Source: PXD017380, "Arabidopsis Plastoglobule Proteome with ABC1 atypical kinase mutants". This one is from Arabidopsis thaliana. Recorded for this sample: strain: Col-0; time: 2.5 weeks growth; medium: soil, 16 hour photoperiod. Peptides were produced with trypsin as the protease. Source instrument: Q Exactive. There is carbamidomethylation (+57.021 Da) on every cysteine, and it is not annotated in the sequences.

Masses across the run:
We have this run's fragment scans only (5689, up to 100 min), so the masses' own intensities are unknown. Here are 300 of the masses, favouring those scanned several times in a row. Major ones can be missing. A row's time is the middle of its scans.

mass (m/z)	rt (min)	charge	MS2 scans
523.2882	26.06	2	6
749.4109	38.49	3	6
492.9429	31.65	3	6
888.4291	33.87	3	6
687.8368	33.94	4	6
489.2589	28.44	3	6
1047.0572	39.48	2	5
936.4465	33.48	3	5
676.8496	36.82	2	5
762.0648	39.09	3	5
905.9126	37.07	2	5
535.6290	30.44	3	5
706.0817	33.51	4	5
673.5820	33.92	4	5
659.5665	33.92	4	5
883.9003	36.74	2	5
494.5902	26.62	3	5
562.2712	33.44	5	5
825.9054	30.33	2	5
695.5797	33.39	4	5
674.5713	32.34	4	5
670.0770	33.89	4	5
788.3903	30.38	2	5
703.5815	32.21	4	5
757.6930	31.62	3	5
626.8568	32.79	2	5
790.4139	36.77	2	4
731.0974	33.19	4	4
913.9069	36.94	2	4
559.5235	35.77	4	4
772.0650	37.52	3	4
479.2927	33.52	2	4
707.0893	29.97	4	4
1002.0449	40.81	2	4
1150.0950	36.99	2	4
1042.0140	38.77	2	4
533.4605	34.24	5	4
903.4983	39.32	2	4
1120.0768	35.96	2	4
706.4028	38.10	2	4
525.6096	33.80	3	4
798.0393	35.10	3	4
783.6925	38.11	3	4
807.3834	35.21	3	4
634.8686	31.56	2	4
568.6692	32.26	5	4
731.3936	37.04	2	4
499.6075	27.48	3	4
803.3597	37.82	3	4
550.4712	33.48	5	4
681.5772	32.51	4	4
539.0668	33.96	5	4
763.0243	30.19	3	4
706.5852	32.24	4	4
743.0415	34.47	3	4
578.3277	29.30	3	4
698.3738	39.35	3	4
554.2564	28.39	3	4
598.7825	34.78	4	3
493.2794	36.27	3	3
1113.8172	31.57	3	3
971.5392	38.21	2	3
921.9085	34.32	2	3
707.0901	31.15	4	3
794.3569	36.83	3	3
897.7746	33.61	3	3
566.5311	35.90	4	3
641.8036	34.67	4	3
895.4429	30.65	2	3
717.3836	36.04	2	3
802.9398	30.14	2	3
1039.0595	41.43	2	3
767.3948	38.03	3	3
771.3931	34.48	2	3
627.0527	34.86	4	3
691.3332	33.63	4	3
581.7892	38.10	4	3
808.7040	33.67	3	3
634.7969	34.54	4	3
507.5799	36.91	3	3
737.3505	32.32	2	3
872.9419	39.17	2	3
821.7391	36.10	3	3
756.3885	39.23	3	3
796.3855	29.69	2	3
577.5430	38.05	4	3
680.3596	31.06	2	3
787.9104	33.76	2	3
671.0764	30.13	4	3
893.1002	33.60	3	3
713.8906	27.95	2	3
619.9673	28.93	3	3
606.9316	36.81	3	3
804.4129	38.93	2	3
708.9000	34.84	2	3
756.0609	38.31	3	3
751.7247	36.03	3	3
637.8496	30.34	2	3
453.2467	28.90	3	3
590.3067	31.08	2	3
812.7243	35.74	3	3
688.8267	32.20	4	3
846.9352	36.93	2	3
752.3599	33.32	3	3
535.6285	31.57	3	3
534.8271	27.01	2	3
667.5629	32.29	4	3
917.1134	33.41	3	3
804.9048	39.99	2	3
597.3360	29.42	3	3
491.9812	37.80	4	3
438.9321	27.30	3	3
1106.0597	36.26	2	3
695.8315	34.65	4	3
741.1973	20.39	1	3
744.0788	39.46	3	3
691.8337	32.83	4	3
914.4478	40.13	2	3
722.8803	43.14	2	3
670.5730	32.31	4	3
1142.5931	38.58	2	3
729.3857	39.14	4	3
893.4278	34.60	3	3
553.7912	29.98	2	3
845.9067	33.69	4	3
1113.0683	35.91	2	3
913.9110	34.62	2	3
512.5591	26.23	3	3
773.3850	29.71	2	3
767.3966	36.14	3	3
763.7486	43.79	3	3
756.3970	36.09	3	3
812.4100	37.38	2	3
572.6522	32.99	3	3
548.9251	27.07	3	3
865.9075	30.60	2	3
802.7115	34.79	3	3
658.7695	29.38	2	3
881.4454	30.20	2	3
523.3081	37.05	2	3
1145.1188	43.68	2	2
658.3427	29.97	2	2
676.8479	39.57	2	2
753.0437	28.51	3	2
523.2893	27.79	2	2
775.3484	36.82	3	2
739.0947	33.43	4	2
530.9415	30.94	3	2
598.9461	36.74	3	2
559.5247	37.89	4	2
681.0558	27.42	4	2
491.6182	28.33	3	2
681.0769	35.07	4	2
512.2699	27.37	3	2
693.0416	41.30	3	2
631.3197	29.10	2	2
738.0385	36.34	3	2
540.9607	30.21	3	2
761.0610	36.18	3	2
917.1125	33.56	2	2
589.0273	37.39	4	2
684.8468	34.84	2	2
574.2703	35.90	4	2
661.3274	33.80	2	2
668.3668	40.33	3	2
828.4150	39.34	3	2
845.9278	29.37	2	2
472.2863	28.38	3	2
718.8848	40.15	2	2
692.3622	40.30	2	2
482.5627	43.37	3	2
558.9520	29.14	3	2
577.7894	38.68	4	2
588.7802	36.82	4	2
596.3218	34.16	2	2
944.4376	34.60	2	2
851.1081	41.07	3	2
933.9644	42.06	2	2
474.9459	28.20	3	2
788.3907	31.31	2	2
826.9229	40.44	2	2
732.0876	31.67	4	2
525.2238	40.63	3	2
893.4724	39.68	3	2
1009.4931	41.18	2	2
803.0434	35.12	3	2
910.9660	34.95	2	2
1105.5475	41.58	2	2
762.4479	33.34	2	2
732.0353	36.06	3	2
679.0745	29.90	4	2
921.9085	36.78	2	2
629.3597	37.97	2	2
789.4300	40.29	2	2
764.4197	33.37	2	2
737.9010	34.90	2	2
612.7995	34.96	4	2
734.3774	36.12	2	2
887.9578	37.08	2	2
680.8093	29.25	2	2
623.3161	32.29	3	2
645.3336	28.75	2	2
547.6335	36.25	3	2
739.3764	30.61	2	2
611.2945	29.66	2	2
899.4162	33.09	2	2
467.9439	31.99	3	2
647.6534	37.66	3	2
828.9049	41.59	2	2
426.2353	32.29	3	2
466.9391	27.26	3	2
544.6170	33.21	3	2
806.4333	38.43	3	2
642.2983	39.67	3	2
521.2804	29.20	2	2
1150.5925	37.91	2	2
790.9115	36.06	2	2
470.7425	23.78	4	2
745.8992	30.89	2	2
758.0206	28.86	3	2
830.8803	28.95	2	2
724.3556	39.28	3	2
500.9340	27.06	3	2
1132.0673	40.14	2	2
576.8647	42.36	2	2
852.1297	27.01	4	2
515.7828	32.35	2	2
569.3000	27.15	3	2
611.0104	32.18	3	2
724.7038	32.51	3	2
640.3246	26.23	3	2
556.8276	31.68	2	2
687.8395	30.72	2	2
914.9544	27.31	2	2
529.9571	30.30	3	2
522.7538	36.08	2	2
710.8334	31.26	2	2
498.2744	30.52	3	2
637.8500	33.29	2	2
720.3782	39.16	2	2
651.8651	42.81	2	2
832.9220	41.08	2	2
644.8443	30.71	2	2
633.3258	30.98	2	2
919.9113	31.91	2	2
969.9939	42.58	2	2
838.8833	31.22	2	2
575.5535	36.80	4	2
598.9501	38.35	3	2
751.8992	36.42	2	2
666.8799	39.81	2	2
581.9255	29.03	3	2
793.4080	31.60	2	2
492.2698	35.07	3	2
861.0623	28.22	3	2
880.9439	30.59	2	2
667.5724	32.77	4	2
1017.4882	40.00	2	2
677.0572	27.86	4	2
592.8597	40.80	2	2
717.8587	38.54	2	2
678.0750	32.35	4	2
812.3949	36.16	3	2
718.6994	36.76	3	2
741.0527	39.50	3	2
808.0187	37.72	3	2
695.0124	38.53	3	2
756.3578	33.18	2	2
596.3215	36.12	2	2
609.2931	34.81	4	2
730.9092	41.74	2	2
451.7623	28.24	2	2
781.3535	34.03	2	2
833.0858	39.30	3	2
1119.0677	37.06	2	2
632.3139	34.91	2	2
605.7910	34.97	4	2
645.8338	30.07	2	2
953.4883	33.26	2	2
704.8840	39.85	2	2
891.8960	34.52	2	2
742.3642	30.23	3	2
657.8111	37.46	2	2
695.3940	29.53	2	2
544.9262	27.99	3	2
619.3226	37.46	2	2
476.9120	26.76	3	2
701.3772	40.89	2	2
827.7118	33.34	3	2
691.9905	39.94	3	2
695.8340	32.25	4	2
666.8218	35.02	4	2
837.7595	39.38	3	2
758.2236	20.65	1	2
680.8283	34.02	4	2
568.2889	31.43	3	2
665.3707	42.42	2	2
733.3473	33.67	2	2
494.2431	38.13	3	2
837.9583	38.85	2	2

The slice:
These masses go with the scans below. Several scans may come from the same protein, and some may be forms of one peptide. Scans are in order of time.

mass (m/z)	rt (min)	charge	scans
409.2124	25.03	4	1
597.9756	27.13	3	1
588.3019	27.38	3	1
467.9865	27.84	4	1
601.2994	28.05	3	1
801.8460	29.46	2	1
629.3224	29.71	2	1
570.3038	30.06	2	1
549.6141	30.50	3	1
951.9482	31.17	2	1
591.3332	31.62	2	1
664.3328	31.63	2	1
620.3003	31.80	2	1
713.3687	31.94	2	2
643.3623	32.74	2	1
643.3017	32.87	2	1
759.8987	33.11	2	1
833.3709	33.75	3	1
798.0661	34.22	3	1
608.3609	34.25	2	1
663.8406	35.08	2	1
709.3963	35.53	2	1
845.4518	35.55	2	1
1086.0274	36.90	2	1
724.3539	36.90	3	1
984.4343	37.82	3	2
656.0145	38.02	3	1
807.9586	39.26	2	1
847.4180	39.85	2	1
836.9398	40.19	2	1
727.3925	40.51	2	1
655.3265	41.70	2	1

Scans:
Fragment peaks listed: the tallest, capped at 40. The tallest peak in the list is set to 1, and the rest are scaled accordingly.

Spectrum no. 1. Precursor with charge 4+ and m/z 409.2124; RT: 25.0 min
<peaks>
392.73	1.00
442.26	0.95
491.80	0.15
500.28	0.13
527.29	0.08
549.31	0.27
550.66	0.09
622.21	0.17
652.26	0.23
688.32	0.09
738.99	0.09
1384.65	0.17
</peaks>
Ranking: {"MHGGGPDVVAGRPLDR": "90%"}
Matched peaks: y7++ at 392.73; y8++ at 442.26; y10++ at 549.31; b7 at 652.26; y4 at 500.28

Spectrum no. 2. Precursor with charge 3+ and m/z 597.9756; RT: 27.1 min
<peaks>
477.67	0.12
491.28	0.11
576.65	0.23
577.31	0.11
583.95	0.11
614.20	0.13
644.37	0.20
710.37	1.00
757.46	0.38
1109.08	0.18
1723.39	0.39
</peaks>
Ranking: {"M(ox)PKPPEDSHLEQIVR": "90%"}
Matched peaks: y12++ at 710.37; y6 at 757.46; y5 at 644.37; y8++ at 491.28

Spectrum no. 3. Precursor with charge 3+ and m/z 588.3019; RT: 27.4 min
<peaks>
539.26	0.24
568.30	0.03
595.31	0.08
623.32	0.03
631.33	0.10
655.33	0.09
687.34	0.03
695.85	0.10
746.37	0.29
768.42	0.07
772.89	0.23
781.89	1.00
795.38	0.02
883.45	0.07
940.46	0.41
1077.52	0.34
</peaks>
Ranking: {"SIATEALHGDISQHQR": "99%"}
Matched peaks: y14++ at 781.89; y8 at 940.46; y9 at 1077.52; y13++ at 746.37; y9++ at 539.26; y14-H2O++ at 772.89; y12++ at 695.85; y11++ at 631.33; y5 at 655.33; y7 at 883.45; y6 at 768.42; y4 at 568.30

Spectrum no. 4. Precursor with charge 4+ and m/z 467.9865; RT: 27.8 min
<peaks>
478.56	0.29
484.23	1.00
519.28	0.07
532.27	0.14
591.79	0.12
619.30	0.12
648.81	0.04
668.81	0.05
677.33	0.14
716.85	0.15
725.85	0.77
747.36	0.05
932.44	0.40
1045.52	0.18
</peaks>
Ranking: {"SFAIPGNHLGQQSHGYR": "99%"}
Matched peaks: y13+++ at 484.23; y13++ at 725.85; y8 at 932.44; y9 at 1045.52; y13-H2O++ at 716.85; y12++ at 677.33; y4 at 532.27; y5 at 619.30; y10++ at 591.79; y6 at 747.36; y12-NH3++ at 668.81; y11++ at 648.81

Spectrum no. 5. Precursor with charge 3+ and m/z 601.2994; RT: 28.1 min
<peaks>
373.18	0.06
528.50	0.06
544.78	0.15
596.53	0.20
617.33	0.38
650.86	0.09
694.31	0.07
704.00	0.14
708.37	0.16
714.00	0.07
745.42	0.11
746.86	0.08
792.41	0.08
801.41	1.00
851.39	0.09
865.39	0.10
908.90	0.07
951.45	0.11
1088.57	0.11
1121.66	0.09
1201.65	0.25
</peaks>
Ranking: {"AEGEDVIEDVKPTGQSK": "90%"}
Matched peaks: y15++ at 801.41; y6 at 617.33; y11 at 1201.65; y13++ at 708.37; y10++ at 544.78; y10 at 1088.57; y7 at 745.42; y12++ at 650.86; y15-H2O++ at 792.41

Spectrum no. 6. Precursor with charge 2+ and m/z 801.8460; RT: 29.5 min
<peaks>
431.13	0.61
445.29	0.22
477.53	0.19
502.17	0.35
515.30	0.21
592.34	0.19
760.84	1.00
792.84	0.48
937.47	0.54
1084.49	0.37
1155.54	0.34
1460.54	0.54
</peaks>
Ranking: {"QGM(ox)DAM(ox)SEEFNIAK": "90%"}
Matched peaks: b4-NH3 at 431.13; y8 at 937.47; prec-H2O++ at 792.84; y9 at 1084.49; b5-NH3 at 502.17; y10 at 1155.54; y5 at 592.34

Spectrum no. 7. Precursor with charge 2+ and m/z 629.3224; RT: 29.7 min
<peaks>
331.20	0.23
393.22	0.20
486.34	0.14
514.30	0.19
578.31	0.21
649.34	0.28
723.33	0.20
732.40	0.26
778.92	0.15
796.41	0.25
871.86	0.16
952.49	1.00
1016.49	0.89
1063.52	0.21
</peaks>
Ranking: {"LQGYFAGQVM(ox)K": "90%"}
Matched peaks: y9-CH4SO at 952.49; y9 at 1016.49; y6 at 649.34; y7-CH4SO at 732.40; y7 at 796.41; y5 at 578.31; y5-CH4SO at 514.30

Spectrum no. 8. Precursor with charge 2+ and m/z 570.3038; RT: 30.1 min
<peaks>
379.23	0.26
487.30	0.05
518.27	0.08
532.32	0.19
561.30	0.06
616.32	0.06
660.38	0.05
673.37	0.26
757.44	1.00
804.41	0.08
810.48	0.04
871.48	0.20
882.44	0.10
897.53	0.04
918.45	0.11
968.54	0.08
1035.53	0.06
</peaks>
Ranking: {"NGPNPQFLPR": "99%"}
Matched peaks: y6 at 757.44; y6++ at 379.23; y7 at 871.48; y4 at 532.32; y8 at 968.54; prec-H2O++ at 561.30; y5 at 660.38

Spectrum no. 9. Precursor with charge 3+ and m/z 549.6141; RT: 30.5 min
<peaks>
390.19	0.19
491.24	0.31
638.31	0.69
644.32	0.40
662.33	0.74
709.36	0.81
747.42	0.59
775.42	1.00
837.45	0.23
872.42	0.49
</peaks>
Ranking: {"YRPSGTIYAFTNEK": "90%"}
Matched peaks: b7 at 775.42; y6 at 709.36; b6 at 662.33; y5 at 638.31; y7 at 872.42; b6-H2O at 644.32; y4 at 491.24; y3 at 390.19

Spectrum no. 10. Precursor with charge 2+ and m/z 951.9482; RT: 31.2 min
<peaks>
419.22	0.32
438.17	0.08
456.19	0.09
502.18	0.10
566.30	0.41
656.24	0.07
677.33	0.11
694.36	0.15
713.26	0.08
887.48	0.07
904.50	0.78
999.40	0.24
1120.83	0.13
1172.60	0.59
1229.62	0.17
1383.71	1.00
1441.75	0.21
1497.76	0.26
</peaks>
Ranking: {"SGGGM(ox)GGPGGPGNPLQFGQSK": "90%"}
Matched peaks: y14 at 1383.71; y8 at 904.50; y11 at 1172.60; y5 at 566.30; y16 at 1497.76; b13 at 999.40; y12 at 1229.62; y6 at 694.36; y6-NH3 at 677.33; b7-H2O at 502.18; b10-H2O at 713.26; y8-NH3 at 887.48; b9-H2O at 656.24

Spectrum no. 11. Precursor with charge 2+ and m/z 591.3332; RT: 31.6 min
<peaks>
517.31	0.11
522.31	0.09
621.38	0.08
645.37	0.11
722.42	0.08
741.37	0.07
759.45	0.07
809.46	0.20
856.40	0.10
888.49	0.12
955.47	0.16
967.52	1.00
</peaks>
Ranking: {"TLGTSTVVFTR": "99%"}
Matched peaks: y9 at 967.52; y7 at 809.46; b9-H2O at 888.49; y4 at 522.31; y5 at 621.38; y6 at 722.42

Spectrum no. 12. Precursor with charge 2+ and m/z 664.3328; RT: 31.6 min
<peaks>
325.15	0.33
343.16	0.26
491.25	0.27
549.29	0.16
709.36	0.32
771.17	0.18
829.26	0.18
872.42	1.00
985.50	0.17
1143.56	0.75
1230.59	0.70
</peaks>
Relative to scan 9, this peptide measures about 319.17 Da lighter. Shared peaks include scan 9's y4, y6 and y7. Moved by the same mass: scan 9's b6 to 343.16 (b4 here).
Ranking: {"PSGTIYAFTNEK": "99%"}
Matched peaks: y7 at 872.42; y10 at 1143.56; y11 at 1230.59; b4-H2O at 325.15; y6 at 709.36; y4 at 491.25; b4 at 343.16; y8 at 985.50

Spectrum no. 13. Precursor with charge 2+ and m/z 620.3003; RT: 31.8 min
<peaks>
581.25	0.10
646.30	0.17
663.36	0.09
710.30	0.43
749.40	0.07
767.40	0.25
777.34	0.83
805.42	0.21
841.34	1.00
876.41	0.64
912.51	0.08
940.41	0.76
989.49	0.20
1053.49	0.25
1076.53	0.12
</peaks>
Ranking: {"VSIVMEQM(ox)MR": "50%", "VSIVMEQMM(ox)R": "50%"}
Matched peaks (first sequence): y6 at 841.34; y6-CH4SO at 777.34; y7 at 940.41; y7-CH4SO at 876.41; y5 at 710.30; y8 at 1053.49; y8-CH4SO at 989.49; y5-CH4SO at 646.30; y9-CH4SO at 1076.53; y4 at 581.25

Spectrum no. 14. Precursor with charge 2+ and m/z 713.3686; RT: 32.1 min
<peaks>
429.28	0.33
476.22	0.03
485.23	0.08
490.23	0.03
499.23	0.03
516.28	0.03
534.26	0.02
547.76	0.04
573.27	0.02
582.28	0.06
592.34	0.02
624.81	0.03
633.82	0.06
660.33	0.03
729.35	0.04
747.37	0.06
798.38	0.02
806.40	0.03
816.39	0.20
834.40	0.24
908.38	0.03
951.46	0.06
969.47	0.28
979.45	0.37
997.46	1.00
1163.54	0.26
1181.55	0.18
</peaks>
Ranking: no confident match

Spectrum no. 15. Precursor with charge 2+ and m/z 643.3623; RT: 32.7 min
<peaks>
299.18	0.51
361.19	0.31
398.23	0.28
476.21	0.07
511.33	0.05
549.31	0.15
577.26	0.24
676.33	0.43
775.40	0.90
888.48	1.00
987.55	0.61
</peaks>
Ranking: {"GIQVIVVTDGER": "99%"}
Matched peaks: y8 at 888.48; y7 at 775.40; y9 at 987.55; y6 at 676.33; y3 at 361.19; b4 at 398.23; y5 at 577.26; y10-H2O++ at 549.31; y4 at 476.21; b5 at 511.33

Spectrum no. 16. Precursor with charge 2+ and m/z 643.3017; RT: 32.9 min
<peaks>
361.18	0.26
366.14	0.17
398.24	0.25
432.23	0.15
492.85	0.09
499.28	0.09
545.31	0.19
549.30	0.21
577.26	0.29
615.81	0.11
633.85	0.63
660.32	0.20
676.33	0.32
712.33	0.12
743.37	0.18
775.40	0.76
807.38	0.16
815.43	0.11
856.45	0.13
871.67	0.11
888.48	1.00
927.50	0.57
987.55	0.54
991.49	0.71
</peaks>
Ranking: {"YMALM(ox)DLQER": "90%"}
Matched peaks: y8 at 991.49; y5 at 660.32; y4 at 545.31; y6 at 807.38; y7-CH4SO at 856.45
Likely interfering peptide: GIQVIVVTDGER, 2+, precursor 643.36. Ions: b4 at 398.24; y5 at 577.26; y6 at 676.33; y7 at 775.40; y8 at 888.48; y9 at 987.55

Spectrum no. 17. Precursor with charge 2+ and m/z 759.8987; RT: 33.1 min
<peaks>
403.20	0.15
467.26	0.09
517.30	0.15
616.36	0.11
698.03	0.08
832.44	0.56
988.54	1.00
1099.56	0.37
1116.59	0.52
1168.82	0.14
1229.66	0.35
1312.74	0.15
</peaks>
Ranking: {"AAM(ox)LQGVSEVAEAVK": "90%"}
Matched peaks: y10 at 988.54; y8 at 832.44; y11 at 1116.59; y11-NH3 at 1099.56; y12 at 1229.66; y5 at 517.30; b4 at 403.20; y6 at 616.36; b5-CH4SO at 467.26

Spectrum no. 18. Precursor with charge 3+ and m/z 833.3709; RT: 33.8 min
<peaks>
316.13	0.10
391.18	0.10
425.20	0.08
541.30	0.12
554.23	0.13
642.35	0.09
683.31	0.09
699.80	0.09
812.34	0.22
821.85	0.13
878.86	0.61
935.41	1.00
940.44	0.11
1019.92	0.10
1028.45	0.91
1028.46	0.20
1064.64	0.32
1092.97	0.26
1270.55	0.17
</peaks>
Ranking: {"EALEWLDENQNSEKEEYDEK": "90%"}
Matched peaks: y15++ at 935.41; y16++ at 1028.45; y14++ at 878.86; y17++ at 1092.97; y6 at 812.34; y10 at 1270.55; y7 at 940.44; internal-EW at 316.13; y16-NH3++ at 1019.92; y3 at 391.18; y11++ at 699.80; b4-H2O at 425.20

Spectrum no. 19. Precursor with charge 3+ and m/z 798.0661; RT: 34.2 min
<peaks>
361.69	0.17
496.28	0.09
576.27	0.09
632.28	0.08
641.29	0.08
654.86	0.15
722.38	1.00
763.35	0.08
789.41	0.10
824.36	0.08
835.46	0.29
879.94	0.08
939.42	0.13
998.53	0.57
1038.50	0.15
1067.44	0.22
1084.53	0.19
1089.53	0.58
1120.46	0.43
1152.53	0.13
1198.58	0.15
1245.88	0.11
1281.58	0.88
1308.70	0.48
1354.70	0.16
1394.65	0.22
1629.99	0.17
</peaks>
Ranking: {"TISGEQHGEVGGEIYLPESYVK": "90%"}
Matched peaks: y6 at 722.38; b13 at 1281.58; y20++ at 1089.53; y8 at 998.53; y7 at 835.46; b14 at 1394.65; y6++ at 361.69; y12 at 1354.70; b10 at 1038.50; b12 at 1152.53; b9 at 939.42; y4 at 496.28; internal-PESYV at 576.27; b13-H2O++ at 632.28; y16-H2O++ at 879.94; b13++ at 641.29

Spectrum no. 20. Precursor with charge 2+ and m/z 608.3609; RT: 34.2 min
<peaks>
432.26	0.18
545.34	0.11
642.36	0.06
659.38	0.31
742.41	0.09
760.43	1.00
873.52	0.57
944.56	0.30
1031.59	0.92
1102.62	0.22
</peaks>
Ranking: {"LASALTNLGISR": "99%"}
Matched peaks: y7 at 760.43; y10 at 1031.59; y8 at 873.52; y6 at 659.38; y9 at 944.56; y11 at 1102.62; y4 at 432.26; y5 at 545.34; y7-H2O at 742.41; y6-NH3 at 642.36

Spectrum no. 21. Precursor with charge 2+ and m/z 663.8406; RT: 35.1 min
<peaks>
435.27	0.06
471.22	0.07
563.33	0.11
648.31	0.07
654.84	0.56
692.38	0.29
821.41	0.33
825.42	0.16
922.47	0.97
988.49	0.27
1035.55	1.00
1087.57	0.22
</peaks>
Ranking: {"QYLTEEQIFR": "99%"}
Matched peaks: y8 at 1035.55; y7 at 922.47; prec-H2O++ at 654.84; y6 at 821.41; y5 at 692.38; y4 at 563.33; y3 at 435.27

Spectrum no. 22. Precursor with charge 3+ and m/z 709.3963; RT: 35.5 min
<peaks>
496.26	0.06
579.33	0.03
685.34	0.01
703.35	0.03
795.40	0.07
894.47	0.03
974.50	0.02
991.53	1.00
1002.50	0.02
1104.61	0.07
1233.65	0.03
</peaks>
Ranking: {"KANAKFHHGLNFPSAIFVK": "60%"}
Matched peaks: b9 at 991.53; b10 at 1104.61; b9++ at 496.26; b9-NH3 at 974.50

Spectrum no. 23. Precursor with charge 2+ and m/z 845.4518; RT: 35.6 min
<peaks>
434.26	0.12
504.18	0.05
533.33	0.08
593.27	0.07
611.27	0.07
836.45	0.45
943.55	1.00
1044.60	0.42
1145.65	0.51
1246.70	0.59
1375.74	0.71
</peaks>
Ranking: {"QSVETTTPVDVVSSLK": "90%"}
Matched peaks: y9 at 943.55; y13 at 1375.74; y12 at 1246.70; y11 at 1145.65; prec-H2O++ at 836.45; y10 at 1044.60; y4 at 434.26; y5 at 533.33

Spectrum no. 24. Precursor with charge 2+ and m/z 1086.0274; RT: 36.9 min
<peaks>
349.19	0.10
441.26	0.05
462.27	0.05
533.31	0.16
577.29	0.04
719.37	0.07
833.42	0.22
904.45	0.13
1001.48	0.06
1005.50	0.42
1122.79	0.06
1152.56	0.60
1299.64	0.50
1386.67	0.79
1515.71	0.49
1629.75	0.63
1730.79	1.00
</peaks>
Ranking: {"ALAGQTNESFFTANADALSSR": "99%"}
Matched peaks: y16 at 1730.79; y13 at 1386.67; y15 at 1629.75; y11 at 1152.56; y12 at 1299.64; y14 at 1515.71; y10 at 1005.50; y8 at 833.42; y5 at 533.31; y9 at 904.45; y3 at 349.19; y7 at 719.37; b10-H2O at 1001.48; y4 at 462.27

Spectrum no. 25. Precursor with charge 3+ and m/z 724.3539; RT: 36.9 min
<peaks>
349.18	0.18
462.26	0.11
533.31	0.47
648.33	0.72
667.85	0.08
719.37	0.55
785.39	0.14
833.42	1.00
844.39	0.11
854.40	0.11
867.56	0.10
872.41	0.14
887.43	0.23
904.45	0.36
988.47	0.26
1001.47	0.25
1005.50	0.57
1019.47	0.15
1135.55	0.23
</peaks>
Same neutral mass as scan 24, in a different charge state and at about the same time. Recurring here: that scan's y3, y5, y7, y8, y9 and y10.
Ranking: {"ALAGQTNESFFTANADALSSR": "99%"}
Matched peaks: y8 at 833.42; y6 at 648.33; y10 at 1005.50; y7 at 719.37; y5 at 533.31; y9 at 904.45; y10-NH3 at 988.47; b10-H2O at 1001.47; y9-NH3 at 887.43; y11-NH3 at 1135.55; y3 at 349.18; b10 at 1019.47; b8 at 785.39; b9 at 872.41; b9-H2O at 854.40

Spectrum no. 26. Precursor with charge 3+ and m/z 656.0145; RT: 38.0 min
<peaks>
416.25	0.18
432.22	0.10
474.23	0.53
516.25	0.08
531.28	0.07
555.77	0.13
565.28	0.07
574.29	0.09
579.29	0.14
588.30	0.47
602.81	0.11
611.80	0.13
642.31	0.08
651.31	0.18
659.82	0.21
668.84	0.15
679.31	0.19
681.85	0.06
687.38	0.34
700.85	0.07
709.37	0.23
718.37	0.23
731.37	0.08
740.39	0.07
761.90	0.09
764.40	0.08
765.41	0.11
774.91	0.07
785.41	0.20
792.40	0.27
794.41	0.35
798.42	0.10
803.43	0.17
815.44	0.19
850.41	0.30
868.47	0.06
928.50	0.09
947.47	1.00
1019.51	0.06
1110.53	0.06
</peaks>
Ranking: none found

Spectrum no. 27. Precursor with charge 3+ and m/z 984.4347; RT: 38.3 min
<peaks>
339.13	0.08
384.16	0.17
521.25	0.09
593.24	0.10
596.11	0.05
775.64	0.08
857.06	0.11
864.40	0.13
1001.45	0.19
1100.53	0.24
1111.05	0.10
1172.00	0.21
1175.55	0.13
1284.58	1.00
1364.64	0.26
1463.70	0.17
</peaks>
Ranking: {"DPGNPEAEEDDGYVVTYVHDEVTGESK": "90%"}
Matched peaks: y23++ at 1284.58; y12 at 1364.64; y10 at 1100.53; y9 at 1001.45; b4 at 384.16; y13 at 1463.70; y8 at 864.40; y5 at 521.25

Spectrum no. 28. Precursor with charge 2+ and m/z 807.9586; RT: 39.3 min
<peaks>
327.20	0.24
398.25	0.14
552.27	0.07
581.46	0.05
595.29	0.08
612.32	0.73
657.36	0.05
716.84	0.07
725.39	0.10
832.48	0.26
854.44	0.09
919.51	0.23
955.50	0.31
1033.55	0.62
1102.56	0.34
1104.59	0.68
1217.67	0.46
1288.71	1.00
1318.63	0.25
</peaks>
Ranking: {"NLVALANSPIFAAGTR": "90%"}
Matched peaks: y13 at 1288.71; y11 at 1104.59; y10 at 1033.55; y12 at 1217.67; y8 at 832.48; b3 at 327.20; y9 at 919.51
Likely interfering peptide: AILSEFTEIPPENR, 2+, precursor 808.43. Ions: y5 at 612.32; y6 at 725.39; y7 at 854.44; y9 at 1102.56; y11 at 1318.63

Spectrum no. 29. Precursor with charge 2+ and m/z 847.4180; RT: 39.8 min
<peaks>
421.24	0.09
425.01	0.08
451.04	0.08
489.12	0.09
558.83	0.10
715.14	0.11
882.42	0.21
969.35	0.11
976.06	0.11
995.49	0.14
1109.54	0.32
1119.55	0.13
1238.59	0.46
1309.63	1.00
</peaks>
Ranking: {"VDGIAENLNW(diox)EVFR": "35%"}
Matched peaks: y10 at 1309.63; y9 at 1238.59; y8 at 1109.54; y6 at 882.42; y7 at 995.49

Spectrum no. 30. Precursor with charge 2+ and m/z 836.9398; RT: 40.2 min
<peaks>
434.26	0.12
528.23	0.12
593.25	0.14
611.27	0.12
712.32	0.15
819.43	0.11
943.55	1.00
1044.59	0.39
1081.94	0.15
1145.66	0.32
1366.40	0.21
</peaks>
Relative to scan 23, the neutral mass is about 17.02 Da lighter. Shared peaks include that scan's y4, y9, y10 and y11.
Ranking: {"(pyro)-QSVETTTPVDVVSSLK": "90%"}
Matched peaks: y9 at 943.55; y10 at 1044.59; y11 at 1145.66; b7-H2O at 712.32; b6-H2O at 611.27; y4 at 434.26; b5 at 528.23

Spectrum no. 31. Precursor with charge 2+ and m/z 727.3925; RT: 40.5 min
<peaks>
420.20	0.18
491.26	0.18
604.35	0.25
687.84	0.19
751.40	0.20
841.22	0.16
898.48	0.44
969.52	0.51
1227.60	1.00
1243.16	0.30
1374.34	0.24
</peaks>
Ranking: {"IIEEAFFLATSGR": "99%"}
Matched peaks: y11 at 1227.60; y9 at 969.52; y8 at 898.48; y6 at 604.35; y7 at 751.40; y5 at 491.26

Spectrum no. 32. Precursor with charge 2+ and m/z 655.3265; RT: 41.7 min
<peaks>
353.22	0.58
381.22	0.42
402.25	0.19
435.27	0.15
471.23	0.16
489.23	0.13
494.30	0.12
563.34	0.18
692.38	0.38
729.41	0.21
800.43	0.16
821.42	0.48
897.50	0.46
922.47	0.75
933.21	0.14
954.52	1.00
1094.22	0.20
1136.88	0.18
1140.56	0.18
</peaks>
Against scan 21, the neutral mass is about 17.03 Da lighter. Recurring here: scan 21's y3, y4, y5, y6 and y7.
Ranking: {"(pyro)-QYLTEEQIFR": "99%"}
Matched peaks: y7 at 922.47; y6 at 821.42; y5 at 692.38; y4 at 563.34; b4-H2O at 471.23; y3 at 435.27; b4 at 489.23

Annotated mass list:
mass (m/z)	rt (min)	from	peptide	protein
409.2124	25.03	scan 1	MHGGGPDVVAGRPLDR	THFS
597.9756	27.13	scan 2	M(ox)PKPPEDSHLEQIVR	ALS
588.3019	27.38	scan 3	SIATEALHGDISQHQR	RH3
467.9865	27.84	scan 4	SFAIPGNHLGQQSHGYR	ALDH12A1
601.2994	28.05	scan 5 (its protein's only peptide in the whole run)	AEGEDVIEDVKPTGQSK	At5g05010 (rests on one peptide)
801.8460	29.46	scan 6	QGM(ox)DAM(ox)SEEFNIAK	THIC
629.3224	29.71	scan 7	LQGYFAGQVM(ox)K	GATB
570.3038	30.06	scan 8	NGPNPQFLPR	CCD4
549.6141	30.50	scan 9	YRPSGTIYAFTNEK	PKP2
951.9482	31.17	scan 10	SGGGM(ox)GGPGGPGNPLQFGQSK	FTSH2
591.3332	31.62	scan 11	TLGTSTVVFTR	PKP2
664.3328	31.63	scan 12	PSGTIYAFTNEK	PKP2
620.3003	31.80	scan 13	VSIVMEQM(ox)MR (site uncertain)	ALDH12A1
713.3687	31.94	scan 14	unknown	-
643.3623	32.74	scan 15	GIQVIVVTDGER	NADP-ME2 (or a close relative)
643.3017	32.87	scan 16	YMALM(ox)DLQER	NADP-ME2 (or a close relative)
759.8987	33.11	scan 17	AAM(ox)LQGVSEVAEAVK	At3g13860
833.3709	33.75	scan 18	EALEWLDENQNSEKEEYDEK	BIP1 (or a close relative)
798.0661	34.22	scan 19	TISGEQHGEVGGEIYLPESYVK	THIC
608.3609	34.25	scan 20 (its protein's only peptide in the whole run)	LASALTNLGISR	AAE2 (rests on one peptide)
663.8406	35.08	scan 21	QYLTEEQIFR	G6PD1
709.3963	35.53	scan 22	KANAKFHHGLNFPSAIFVK (uncertain)	hypothetical protein (A0A7G2E2S3), if the peptide is right
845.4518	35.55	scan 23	QSVETTTPVDVVSSLK	ZEP
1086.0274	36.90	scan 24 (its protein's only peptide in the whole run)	ALAGQTNESFFTANADALSSR	MS2 (rests on one peptide)
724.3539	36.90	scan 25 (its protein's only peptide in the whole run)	ALAGQTNESFFTANADALSSR	MS2 (rests on one peptide)
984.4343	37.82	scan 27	DPGNPEAEEDDGYVVTYVHDEVTGESK	CCD4
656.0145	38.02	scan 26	unknown	-
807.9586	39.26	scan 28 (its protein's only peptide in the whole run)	NLVALANSPIFAAGTR	PTAC2 (rests on one peptide)
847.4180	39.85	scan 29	VDGIAENLNW(diox)EVFR (only a guess)	THIC, if the peptide is right
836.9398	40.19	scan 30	(pyro)-QSVETTTPVDVVSSLK	ZEP
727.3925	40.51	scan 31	IIEEAFFLATSGR	ALS
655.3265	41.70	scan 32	(pyro)-QYLTEEQIFR	G6PD1

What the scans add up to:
- Scans 2 and 31: 2 peptides of Acetolactate synthase, chloroplastic (ALS, P17597). These scans cover residues 234-246 and 280-294 of its 670 residues.
- Scans 4 and 13: 2 peptides of Delta-1-pyrroline-5-carboxylate dehydrogenase 12A1, mitochondrial (ALDH12A1, Q8VZC3). These scans cover residues 178-194 and 235-244 of its 556 residues.
- Scans 6 and 19: 2 peptides of Phosphomethylpyrimidine synthase, chloroplastic (THIC, O82392). These scans cover residues 604-617 and 619-640 of its 644 residues. Scan 29 may belong here too.
- Scans 8 and 27: 2 peptides of Probable carotenoid cleavage dioxygenase 4, chloroplastic (CCD4, O49675). These scans cover residues 145-154 and 529-555 of its 595 residues.
- Scans 9, 11 and 12: 3 peptides of Plastidial pyruvate kinase 2 (PKP2, Q9FLW9). These scans cover residues 475-485 and 496-509 of its 579 residues.
- Scans 15 and 16: 2 peptides of NADP-dependent malic enzyme 2 (NADP-ME2, Q9LYG3). These scans cover residues 106-115 and 178-189 of its 588 residues. Each could also come from a close relative.